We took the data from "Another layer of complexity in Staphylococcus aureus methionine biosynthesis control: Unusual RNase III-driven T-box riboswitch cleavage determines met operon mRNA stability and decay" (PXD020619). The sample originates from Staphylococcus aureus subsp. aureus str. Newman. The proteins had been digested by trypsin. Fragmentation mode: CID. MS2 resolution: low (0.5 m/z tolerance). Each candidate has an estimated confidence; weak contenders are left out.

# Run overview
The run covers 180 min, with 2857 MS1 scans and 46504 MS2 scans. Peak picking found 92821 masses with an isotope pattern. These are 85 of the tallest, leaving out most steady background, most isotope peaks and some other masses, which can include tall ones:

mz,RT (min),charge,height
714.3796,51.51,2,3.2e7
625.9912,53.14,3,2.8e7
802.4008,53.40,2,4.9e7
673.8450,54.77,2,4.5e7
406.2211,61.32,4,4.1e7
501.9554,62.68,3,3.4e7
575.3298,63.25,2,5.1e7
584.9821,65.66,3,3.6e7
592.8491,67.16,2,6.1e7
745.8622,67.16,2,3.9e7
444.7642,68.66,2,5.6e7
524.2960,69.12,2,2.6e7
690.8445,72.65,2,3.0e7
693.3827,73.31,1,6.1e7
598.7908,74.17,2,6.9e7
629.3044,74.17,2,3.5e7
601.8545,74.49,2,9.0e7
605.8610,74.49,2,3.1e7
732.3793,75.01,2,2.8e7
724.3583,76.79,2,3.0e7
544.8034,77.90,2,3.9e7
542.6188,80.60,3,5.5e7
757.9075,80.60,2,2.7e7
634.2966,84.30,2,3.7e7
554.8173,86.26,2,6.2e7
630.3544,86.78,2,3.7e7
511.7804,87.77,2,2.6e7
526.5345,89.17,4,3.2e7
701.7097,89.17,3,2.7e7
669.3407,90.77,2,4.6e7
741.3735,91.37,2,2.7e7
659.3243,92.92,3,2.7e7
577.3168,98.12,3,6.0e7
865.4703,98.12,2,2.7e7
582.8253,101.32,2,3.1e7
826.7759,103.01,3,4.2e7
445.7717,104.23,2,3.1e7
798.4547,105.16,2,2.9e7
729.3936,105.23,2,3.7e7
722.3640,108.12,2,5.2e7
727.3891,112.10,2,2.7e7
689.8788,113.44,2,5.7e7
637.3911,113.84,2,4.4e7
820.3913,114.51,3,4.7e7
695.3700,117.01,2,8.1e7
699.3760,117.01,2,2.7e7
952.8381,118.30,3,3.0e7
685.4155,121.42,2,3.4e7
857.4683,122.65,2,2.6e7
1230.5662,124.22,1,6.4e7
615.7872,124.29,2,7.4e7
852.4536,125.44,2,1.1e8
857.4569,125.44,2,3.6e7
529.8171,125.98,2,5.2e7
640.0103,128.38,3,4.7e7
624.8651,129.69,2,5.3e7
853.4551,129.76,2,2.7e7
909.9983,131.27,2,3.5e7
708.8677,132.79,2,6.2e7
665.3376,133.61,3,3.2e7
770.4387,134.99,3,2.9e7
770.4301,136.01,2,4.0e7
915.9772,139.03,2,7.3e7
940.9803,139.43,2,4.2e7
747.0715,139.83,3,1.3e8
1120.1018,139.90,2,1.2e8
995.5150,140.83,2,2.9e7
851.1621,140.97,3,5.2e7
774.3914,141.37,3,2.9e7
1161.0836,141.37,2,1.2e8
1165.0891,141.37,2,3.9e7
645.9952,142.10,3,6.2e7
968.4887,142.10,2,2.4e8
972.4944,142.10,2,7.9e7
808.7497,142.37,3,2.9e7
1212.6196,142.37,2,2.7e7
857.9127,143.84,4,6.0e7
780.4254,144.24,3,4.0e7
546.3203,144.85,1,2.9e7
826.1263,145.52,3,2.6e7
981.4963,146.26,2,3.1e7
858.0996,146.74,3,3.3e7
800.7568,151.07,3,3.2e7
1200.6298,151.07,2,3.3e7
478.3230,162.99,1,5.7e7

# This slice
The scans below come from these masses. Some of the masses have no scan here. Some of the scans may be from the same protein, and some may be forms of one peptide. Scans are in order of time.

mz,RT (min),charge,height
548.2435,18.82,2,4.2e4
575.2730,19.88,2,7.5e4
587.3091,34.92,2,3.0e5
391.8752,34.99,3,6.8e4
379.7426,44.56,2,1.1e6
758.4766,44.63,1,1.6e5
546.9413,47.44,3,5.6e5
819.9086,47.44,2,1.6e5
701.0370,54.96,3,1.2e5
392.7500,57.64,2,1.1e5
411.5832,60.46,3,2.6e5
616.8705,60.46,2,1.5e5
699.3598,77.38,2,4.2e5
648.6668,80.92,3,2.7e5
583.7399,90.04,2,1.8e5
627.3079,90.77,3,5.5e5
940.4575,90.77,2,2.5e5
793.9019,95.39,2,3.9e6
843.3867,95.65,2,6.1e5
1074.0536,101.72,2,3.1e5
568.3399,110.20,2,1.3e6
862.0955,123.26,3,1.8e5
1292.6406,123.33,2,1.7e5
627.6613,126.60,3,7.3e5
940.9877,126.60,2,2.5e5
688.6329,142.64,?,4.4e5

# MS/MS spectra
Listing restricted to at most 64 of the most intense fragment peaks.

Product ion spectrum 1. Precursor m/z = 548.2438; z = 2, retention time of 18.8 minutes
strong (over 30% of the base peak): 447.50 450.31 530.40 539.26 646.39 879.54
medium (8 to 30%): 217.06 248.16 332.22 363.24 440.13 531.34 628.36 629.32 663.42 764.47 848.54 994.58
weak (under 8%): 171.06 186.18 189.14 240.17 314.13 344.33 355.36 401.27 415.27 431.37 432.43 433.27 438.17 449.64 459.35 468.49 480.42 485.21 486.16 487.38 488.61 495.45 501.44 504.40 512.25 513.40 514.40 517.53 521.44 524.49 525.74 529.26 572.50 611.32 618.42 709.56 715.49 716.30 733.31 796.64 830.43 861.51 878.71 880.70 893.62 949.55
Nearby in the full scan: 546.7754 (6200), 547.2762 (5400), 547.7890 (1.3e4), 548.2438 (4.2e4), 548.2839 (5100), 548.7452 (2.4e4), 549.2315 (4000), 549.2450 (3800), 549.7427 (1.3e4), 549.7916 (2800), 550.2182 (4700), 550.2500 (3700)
Peak annotations:
a2: 189.14
b2: 217.06
y2: 248.16
b3-H2O: 314.13
b3: 332.22
y3: 363.24
b4-H2O: 415.27
y8^2: 440.13
y4: 450.31
b5-H2O: 529.26
precursor-H2O^2: 539.26
b6-H2O: 628.36
b6: 646.39
y6: 663.42
b7: 733.31
y7: 764.47
b8-H2O: 830.43
b8: 848.54
y8-H2O: 861.51
y8: 879.54
y8 M+1: 880.70
b9: 949.55
y9: 994.58
ID: TDDTNVSDTK
Conf.: 99%
Also possible: -
Protein: Clumping factor A (clfA, Q53653)

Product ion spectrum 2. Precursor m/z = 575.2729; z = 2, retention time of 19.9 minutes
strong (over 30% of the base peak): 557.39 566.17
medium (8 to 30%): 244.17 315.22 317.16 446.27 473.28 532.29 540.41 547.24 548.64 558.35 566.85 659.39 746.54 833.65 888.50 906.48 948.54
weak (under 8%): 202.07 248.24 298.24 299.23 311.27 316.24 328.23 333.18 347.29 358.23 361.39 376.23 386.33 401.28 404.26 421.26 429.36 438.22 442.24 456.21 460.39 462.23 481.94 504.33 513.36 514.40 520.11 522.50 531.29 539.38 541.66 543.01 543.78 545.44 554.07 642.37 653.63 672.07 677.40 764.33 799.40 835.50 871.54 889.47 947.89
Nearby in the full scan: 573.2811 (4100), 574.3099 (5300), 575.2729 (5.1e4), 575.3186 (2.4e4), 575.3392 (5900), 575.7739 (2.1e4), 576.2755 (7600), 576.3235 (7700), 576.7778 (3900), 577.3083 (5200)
Peak annotations:
b2: 202.07
y2: 244.17
y3-NH3: 298.24
b3-H2O: 299.23
y3: 315.22
b3: 317.16
a4: 376.23
b4: 404.26
y5 or b5-H2O: 473.28
precursor-H2O^2: 566.17
y7-NH3: 642.37
y7: 659.39
b7: 677.40
y8: 746.54
b8: 764.33
y9: 833.65
b9: 835.50
b10-H2O: 888.50
b10: 906.48
y10: 948.54
ID: SNDSSSVSAAPK
Conf.: 99%
Also possible: -
Protein: Clumping factor A (clfA, Q53653)

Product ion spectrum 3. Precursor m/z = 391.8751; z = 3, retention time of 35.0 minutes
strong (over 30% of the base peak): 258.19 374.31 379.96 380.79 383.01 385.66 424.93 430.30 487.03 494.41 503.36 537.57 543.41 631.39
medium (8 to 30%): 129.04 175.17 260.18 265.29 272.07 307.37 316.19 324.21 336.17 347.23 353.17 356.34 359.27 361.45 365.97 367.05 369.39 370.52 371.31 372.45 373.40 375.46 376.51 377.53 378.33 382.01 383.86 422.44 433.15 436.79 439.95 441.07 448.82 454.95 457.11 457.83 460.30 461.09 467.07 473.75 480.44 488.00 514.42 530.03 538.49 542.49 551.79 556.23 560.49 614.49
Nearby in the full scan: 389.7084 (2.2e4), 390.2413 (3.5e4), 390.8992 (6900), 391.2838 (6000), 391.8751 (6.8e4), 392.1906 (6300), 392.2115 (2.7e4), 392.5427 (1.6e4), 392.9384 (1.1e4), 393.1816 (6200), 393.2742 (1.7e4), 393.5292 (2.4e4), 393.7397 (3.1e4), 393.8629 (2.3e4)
Peak annotations:
y2: 260.18
y6^2: 373.40
y3: 374.31
y7^2: 430.30
b8^2: 457.83
y4: 503.36
b9^2: 514.42
b5: 542.49
ID: SLNNLEENIK
Conf.: 98%
Also possible: -
Protein: Lipoprotein (LB359_05465, A0AAW4Y694)

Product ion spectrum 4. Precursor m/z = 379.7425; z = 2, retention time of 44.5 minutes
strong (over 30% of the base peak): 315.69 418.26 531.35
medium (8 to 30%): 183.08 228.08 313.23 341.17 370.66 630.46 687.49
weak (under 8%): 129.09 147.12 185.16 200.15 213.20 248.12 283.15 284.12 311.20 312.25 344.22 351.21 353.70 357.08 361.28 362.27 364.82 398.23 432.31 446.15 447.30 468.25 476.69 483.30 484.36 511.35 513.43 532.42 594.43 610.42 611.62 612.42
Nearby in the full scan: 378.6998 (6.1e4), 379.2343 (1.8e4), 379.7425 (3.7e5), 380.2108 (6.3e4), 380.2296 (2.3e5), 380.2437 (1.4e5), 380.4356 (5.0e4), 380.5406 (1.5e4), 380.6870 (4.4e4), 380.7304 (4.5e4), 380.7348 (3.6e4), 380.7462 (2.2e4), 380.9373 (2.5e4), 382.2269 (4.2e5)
Peak annotations:
y1: 147.12
a3: 200.15
b3: 228.08
y2: 248.12
a4: 313.23
y6^2: 315.69
b4: 341.17
y3: 361.28
y3 M+1: 362.27
precursor-H2O^2: 370.66
b5: 398.23
y4: 418.26
b6: 511.35
y5: 531.35
y5 M+1: 532.42
b7-H2O: 594.43
y6: 630.46
y7: 687.49
ID: AGVIGLTK
Conf.: 99%
Also possible: -
Protein: 3-oxoacyl-[acyl-carrier-protein] reductase FabG (fabG, P0A0H9)

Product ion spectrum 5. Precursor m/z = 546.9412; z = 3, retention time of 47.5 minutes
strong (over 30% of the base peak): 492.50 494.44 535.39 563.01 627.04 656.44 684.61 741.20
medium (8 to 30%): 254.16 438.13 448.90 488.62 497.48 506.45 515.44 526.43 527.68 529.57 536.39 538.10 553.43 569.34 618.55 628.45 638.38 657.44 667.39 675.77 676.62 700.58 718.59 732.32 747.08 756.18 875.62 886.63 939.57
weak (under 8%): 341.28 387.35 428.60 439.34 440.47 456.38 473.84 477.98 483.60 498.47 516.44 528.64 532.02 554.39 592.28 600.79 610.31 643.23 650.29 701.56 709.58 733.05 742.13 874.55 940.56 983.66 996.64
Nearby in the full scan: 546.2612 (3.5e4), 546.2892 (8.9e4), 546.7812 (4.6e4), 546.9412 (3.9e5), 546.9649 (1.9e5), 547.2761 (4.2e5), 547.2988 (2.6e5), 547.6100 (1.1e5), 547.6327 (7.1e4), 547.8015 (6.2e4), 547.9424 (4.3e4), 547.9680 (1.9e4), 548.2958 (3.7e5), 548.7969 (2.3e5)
Peak annotations:
b3-H2O: 254.16
b4: 387.35
y7^2: 448.90
y12^3: 494.44
y8^2: 506.45
b5: 515.44
b5 M+1: 516.44
y4: 553.43
y4 M+1: 554.39
y9^2: 563.01
b11^2: 600.79
b6-H2O: 610.31
y10^2: 627.04
b6: 628.45
y5-NH3: 650.29
y5: 667.39
y11^2: 684.61
b13^2: 733.05
y12^2: 741.20
ID: GTIDQIDKTNNTYR
Conf.: 99%
Also possible: -
Protein: Clumping factor A (clfA, Q53653)

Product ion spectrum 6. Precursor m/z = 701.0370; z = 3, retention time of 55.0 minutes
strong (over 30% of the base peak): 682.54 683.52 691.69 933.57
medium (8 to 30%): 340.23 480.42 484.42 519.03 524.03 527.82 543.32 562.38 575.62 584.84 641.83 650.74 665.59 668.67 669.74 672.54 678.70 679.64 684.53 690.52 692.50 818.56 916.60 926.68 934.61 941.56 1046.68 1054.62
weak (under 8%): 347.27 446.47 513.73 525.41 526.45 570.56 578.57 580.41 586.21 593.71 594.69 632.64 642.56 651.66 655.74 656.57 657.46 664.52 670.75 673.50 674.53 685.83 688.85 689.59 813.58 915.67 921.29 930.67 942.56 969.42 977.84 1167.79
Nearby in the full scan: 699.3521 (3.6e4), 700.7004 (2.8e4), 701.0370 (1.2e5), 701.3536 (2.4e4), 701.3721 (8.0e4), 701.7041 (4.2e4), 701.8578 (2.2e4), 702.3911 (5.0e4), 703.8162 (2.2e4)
Peak annotations:
y3: 347.27
b10-H2O^2: 519.03
b10^2: 527.82
b11-H2O^2: 575.62
b12^2: 641.83
y6: 691.69
y6 M+1: 692.50
b15-H2O^2: 818.56
y8-H2O: 916.60
y17^2: 930.67
b9: 941.56
b9 M+1: 942.56
b10: 1054.62
b11: 1167.79
ID: LKPNTDSNALIDQQDTSIK
Conf.: 90%
Also possible: -
Protein: Clumping factor A (clfA, Q53653) (or a close relative)

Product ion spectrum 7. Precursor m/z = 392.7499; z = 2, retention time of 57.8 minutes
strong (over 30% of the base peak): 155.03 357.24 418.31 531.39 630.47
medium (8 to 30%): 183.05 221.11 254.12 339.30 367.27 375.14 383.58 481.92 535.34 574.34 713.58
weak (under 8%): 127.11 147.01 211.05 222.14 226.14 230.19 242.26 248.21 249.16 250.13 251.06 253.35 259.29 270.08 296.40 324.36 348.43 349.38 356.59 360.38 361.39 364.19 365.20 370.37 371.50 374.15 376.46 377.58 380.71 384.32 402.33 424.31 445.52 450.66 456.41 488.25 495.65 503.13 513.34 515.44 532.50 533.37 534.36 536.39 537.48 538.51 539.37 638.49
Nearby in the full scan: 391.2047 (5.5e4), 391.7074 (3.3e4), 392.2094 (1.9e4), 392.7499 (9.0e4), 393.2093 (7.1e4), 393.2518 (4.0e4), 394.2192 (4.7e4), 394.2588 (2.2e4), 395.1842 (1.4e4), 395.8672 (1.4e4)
Peak annotations: none
ID: no confident match

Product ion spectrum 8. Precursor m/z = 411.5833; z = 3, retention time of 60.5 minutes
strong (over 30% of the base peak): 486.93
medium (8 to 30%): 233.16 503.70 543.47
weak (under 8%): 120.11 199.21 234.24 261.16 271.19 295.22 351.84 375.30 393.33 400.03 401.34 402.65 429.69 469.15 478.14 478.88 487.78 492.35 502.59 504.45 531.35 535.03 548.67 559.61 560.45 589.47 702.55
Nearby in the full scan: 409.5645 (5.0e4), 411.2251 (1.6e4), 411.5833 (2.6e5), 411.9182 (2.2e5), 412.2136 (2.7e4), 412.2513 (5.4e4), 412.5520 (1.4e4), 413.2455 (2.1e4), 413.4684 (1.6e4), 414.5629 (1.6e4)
Peak annotations:
a2: 233.16
b2: 261.16
y6^2: 351.84
y8^2: 429.69
y9^2: 486.93
y4: 502.59
b5: 531.35
y10^2: 543.47
y5: 589.47
y6: 702.55
ID: FINGVLSNIKK
Conf.: 99%
Also possible: -
Protein: Transcription antitermination protein NusB (nusB, A6QH69)

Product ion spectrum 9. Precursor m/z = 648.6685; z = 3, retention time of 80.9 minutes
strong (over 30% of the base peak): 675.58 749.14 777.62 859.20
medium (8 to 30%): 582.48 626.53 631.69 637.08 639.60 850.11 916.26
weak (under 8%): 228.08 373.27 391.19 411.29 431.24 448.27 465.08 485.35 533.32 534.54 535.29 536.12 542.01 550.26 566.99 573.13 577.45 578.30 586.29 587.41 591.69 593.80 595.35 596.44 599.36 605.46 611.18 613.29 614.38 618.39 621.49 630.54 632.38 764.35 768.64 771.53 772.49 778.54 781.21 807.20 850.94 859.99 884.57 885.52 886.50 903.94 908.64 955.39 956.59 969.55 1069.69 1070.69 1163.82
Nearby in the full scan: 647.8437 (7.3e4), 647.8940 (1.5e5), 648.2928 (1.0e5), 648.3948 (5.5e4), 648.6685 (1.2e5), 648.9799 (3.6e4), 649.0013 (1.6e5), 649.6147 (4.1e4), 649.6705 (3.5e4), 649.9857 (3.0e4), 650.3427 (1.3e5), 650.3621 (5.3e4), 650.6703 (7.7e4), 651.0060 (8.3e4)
Peak annotations:
b2: 228.08
b3: 391.19
y5-NH3: 550.26
b5-NH3: 578.30
y11^2: 582.48
b5: 595.35
b5 M+1: 596.44
y12^2: 631.69
y13^2: 675.58
y14^2: 749.14
b7-NH3: 764.35
y15^2: 777.62
y16-H2O^2: 850.11
y16^2: 859.20
y17^2: 916.26
ID: LNYGFSVPNSAVKGDTFK
Conf.: 99%
Also possible: -
Protein: Clumping factor A (clfA, Q53653)

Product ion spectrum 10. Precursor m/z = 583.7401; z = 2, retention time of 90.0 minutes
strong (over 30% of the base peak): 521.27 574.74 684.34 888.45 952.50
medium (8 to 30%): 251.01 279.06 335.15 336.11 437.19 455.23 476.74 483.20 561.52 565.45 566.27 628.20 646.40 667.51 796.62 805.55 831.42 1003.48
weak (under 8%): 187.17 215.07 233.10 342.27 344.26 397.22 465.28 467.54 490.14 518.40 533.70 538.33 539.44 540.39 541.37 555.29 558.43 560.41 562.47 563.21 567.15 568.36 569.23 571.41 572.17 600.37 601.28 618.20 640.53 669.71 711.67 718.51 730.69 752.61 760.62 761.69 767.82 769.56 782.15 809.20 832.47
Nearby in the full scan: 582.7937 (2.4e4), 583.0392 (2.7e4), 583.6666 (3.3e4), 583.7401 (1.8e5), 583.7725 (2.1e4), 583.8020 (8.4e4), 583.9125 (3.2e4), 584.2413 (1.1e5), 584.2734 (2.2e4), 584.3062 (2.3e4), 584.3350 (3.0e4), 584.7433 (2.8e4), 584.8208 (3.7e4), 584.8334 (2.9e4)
Peak annotations:
a2: 251.01
b2: 279.06
y2: 335.15
a4: 455.23
b4-H2O: 465.28
b4: 483.20
y3: 521.27
precursor-H2O^2: 574.74
b5-H2O: 628.20
b5: 646.40
y4: 684.34
y5: 831.42
y6: 888.45
y7: 1003.48
ID: YDGFYWC(+57.02)R
Conf.: 99%
Also possible: -
Protein: Response regulator protein GraR (graR, A6QEW8)

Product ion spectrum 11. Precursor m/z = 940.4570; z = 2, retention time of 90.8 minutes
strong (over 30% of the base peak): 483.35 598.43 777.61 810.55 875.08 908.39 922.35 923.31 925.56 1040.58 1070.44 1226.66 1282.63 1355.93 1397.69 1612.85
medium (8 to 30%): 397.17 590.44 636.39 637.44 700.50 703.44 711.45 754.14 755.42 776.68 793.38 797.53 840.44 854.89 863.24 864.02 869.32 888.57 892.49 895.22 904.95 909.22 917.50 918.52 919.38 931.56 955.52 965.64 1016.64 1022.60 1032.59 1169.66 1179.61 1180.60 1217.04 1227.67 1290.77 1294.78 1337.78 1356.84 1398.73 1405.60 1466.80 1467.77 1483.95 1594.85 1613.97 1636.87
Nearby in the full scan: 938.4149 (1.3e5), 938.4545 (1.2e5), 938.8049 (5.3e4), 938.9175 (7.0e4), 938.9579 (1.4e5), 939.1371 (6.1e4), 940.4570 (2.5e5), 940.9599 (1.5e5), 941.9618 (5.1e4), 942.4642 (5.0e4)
Peak annotations:
b3: 397.17
y4: 483.35
y5: 598.43
b5-H2O: 636.39
y6: 711.45
y7: 810.55
b6: 840.44
y14^2: 875.08
y8: 925.56
precursor-H2O^2: 931.56
b7: 955.52
y9-H2O: 1022.60
y9: 1040.58
b8: 1070.44
b9: 1169.66
y10: 1226.66
y10 M+1: 1227.67
b10: 1282.63
y11: 1355.93
y11 M+1: 1356.84
b11: 1397.69
b11 M+1: 1398.73
y13-H2O or b13-H2O: 1594.85
y13: 1612.85
y13 M+1: 1613.97
ID: MK(+8.01)EQEWDDVIDTNLK(+8.01)
Conf.: 99%
Also possible: -
Protein: 3-oxoacyl-[acyl-carrier-protein] reductase FabG (fabG, P0A0H9)

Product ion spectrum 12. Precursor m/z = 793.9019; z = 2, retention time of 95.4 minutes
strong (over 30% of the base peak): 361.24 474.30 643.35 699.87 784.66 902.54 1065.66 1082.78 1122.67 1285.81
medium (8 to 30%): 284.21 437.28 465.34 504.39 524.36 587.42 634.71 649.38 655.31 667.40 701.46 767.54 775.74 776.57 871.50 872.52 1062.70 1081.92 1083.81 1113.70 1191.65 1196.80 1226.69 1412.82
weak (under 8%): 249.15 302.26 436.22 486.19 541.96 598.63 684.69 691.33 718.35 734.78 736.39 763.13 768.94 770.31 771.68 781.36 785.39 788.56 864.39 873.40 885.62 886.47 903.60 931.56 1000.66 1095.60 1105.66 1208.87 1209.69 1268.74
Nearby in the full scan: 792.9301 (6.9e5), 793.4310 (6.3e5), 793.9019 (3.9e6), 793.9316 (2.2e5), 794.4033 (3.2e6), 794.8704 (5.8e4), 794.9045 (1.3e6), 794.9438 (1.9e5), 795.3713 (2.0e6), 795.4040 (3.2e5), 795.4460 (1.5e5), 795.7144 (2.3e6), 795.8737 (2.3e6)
Peak annotations:
b3-H2O: 284.21
b3: 302.26
y2: 361.24
a4: 437.28
b4: 465.34
y3: 474.30
b5-H2O: 504.39
y8-H2O^2: 524.36
y4: 587.42
y10^2: 643.35
b6-H2O: 667.40
y11^2: 699.87
y5: 701.46
b7-H2O: 781.36
precursor-H2O^2: 784.66
y6: 788.56
y7-NH3: 885.62
b8: 886.47
y7: 902.54
y7 M+1: 903.60
b9: 1000.66
y8: 1065.66
b10-H2O: 1095.60
y9-NH3: 1105.66
b10: 1113.70
y9: 1122.67
b11-NH3: 1209.69
b11: 1226.69
y10-NH3: 1268.74
y10: 1285.81
b12: 1412.82
ID: STLYGYNSNIIWR
Conf.: 99%
Also possible: -
Protein: Clumping factor A (clfA, Q53653)

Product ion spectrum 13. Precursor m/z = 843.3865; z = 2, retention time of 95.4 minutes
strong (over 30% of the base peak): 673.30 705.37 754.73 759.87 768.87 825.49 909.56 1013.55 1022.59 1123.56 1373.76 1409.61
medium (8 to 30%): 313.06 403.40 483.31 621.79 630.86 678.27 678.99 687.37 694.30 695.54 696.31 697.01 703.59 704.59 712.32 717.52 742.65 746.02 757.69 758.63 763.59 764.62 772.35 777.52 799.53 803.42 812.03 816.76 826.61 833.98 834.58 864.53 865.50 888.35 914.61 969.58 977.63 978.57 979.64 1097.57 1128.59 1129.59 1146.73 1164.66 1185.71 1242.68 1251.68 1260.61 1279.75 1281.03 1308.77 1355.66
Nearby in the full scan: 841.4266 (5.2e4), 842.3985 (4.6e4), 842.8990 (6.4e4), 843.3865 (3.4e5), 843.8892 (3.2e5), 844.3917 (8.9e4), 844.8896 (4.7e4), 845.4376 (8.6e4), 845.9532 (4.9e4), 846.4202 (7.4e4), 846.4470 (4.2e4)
Peak annotations:
y2: 313.06
y4-H2O: 483.31
y6: 673.30
y13^2: 705.37
b14^2: 768.87
y7: 772.35
b7: 777.52
precursor-H2O^2: 834.58
y8: 909.56
b8: 914.61
b9: 1013.55
y9: 1022.59
y10: 1123.56
b10: 1128.59
b10 M+1: 1129.59
b11: 1185.71
b12: 1242.68
y11: 1251.68
y12: 1308.77
b13-H2O: 1355.66
b13: 1373.76
y13: 1409.61
ID: YITGQTIHVN(+0.98)GGMYM
Conf.: 99%
Also possible: -
Protein: 3-oxoacyl-[acyl-carrier-protein] reductase FabG (fabG, P0A0H9)

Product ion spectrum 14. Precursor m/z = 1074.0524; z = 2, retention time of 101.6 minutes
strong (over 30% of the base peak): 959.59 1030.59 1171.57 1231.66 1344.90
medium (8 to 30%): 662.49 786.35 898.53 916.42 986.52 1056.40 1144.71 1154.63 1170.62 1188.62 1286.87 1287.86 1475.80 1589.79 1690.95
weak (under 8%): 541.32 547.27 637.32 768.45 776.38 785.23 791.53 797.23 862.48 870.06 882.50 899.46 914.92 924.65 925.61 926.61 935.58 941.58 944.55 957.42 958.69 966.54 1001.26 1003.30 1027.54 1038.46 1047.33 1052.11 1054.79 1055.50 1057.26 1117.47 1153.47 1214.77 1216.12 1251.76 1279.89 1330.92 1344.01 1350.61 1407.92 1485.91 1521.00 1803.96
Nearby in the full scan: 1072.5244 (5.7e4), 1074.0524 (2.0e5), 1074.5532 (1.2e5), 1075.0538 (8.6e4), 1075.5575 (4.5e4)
Peak annotations:
b5-NH3: 541.32
y6: 662.49
b7-NH3: 786.35
y7: 791.53
y8: 862.48
b8-H2O: 898.53
b8: 916.42
y9-H2O: 941.58
y9: 959.59
y18^2: 966.54
b9-NH3: 986.52
y10: 1030.59
b10: 1117.47
y11: 1144.71
b11-H2O: 1170.62
b11-NH3: 1171.57
b11: 1188.62
y12-NH3: 1214.77
y12: 1231.66
y13: 1344.90
y14: 1475.80
y15: 1589.79
y16: 1690.95
y17: 1803.96
ID: QSQITNMLSNAPAETSTLIK
Conf.: 99%
Also possible: -
Protein: Ribonuclease BN (NWMN_1821, A0A0H3K978)

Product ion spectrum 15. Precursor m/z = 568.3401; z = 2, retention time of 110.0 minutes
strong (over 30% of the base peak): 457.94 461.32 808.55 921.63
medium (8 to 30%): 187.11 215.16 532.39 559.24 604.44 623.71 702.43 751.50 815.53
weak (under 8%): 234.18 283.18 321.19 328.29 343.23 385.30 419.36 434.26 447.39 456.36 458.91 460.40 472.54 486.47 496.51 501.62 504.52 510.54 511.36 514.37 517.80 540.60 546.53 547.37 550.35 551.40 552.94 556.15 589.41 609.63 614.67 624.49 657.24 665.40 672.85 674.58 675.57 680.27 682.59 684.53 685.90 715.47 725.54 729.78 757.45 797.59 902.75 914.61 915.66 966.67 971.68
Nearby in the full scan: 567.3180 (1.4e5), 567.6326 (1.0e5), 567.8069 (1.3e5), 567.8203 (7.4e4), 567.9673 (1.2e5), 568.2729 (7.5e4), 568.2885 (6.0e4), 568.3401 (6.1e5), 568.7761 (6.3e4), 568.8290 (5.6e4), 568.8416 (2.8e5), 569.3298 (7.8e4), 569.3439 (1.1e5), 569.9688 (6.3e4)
Peak annotations:
a2: 187.11
b2: 215.16
y2: 234.18
y3: 321.19
b3: 328.29
b4: 385.30
y4: 434.26
y9^2: 461.32
b5-H2O: 514.37
b5: 532.39
y5: 547.37
precursor-H2O^2: 559.24
b6: 589.41
y6: 604.44
b7-H2O: 684.53
b7: 702.43
y7: 751.50
b8-H2O: 797.59
y8: 808.55
b8: 815.53
b9: 902.75
y9: 921.63
b10-H2O: 971.68
ID: TLIGFGLLSSK
Conf.: 99%
Also possible: -
Protein: Clumping factor A (clfA, Q53653)

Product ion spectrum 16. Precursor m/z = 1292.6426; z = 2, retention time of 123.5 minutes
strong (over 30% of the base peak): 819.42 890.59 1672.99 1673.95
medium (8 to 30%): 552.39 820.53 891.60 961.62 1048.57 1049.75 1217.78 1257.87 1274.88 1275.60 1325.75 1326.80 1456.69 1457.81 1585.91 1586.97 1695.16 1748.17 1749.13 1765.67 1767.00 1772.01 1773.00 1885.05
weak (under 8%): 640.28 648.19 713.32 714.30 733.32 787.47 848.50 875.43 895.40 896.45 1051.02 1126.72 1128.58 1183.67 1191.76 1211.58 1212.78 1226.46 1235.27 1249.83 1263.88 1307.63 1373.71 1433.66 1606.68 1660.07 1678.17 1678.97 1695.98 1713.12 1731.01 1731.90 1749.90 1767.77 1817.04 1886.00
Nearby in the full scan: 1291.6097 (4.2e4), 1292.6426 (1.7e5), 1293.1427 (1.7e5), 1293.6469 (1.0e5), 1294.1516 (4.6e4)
Peak annotations:
y4: 552.39
y7: 819.42
y7 M+1: 820.53
y8: 890.59
y8 M+1: 891.60
b9-NH3: 895.40
y9: 961.62
y10: 1048.57
y10 M+1: 1049.75
b11: 1128.58
y11: 1211.58
y12-H2O: 1307.63
y12: 1325.75
y12 M+1: 1326.80
b13: 1373.71
y13: 1456.69
y13 M+1: 1457.81
y14: 1585.91
y14 M+1: 1586.97
b15-NH3: 1606.68
y15: 1672.99
y15 M+1: 1673.95
b17: 1765.67
y16: 1772.01
y17: 1885.05
y17 M+1: 1886.00
ID: VNNDGSILVSEMNYSAAPGILTYR
Conf.: 99%
Also possible: -
Protein: N-acetylmuramoyl-L-alanine amidase sle1 (sle1, P0C1U7)

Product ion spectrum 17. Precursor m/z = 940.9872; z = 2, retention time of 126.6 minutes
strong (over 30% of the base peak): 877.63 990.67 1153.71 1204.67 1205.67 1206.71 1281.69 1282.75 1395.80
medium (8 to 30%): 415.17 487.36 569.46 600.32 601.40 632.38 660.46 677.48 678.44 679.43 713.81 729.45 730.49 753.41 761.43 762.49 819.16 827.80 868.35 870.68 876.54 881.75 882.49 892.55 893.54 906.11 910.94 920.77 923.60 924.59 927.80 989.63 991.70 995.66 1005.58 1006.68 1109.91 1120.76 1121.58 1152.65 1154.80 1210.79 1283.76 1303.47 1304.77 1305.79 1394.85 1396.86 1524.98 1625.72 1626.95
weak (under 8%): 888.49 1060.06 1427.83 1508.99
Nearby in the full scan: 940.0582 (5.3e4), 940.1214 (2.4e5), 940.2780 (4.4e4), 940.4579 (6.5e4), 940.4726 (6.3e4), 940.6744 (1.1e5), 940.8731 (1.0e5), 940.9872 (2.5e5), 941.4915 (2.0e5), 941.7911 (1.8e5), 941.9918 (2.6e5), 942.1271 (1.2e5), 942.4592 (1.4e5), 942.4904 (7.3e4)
Peak annotations:
b5: 487.36
b6: 600.32
y6: 632.38
b7: 729.45
y7: 761.43
y13^2: 762.49
y8: 876.54
b8: 892.55
y9: 989.63
b9: 1005.58
y10: 1152.65
y11: 1281.69
y12: 1394.85
ID: AGKTEIEYLDEMIAGIK
Conf.: 99%
Also possible: -
Protein: Methionine--tRNA ligase (metG, P67578)

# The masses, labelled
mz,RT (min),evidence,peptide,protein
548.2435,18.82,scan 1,TDDTNVSDTK,clfA
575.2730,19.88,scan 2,SNDSSSVSAAPK,clfA
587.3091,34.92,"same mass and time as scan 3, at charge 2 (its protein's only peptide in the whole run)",SLNNLEENIK,Lipoprotein (A0AAW4Y694) (rests on one peptide)
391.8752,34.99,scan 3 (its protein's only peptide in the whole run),SLNNLEENIK,Lipoprotein (A0AAW4Y694) (rests on one peptide)
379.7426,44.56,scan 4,AGVIGLTK,fabG
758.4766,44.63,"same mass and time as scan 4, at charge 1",AGVIGLTK,fabG
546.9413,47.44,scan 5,GTIDQIDKTNNTYR,clfA
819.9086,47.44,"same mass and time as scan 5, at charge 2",GTIDQIDKTNNTYR,clfA
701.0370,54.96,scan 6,LKPNTDSNALIDQQDTSIK,clfA (or a close relative)
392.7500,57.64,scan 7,not assigned,-
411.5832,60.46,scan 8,FINGVLSNIKK,nusB
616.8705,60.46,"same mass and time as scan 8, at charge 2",FINGVLSNIKK,nusB
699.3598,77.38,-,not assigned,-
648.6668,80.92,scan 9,LNYGFSVPNSAVKGDTFK,clfA
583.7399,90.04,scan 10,YDGFYWC(+57.02)R,graR
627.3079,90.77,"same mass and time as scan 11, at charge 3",MK(+8.01)EQEWDDVIDTNLK(+8.01),fabG
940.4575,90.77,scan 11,MK(+8.01)EQEWDDVIDTNLK(+8.01),fabG
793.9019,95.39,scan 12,STLYGYNSNIIWR,clfA
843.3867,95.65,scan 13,YITGQTIHVN(+0.98)GGMYM,fabG
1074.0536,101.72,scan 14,QSQITNMLSNAPAETSTLIK,Ribonuclease BN (A0A0H3K978)
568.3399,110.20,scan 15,TLIGFGLLSSK,clfA
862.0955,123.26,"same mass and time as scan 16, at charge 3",VNNDGSILVSEMNYSAAPGILTYR,sle1
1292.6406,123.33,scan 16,VNNDGSILVSEMNYSAAPGILTYR,sle1
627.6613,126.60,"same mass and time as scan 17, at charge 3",AGKTEIEYLDEMIAGIK,metG
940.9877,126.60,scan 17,AGKTEIEYLDEMIAGIK,metG
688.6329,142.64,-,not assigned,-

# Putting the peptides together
- Scans 1, 2, 5, 6, 9, 12 and 15: 7 peptides of Clumping factor A (clfA, Q53653). These scans cover residues 25-35, 56-77, 259-276, 382-395, 416-434 and 507-519 of its 933 residues. 1 of the peptides could also come from a close relative.
- Scans 4, 11 and 13: 3 peptides of 3-oxoacyl-[acyl-carrier-protein] reductase FabG (fabG, P0A0H9). These scans cover residues 101-115, 159-166 and 232-246 of its 246 residues.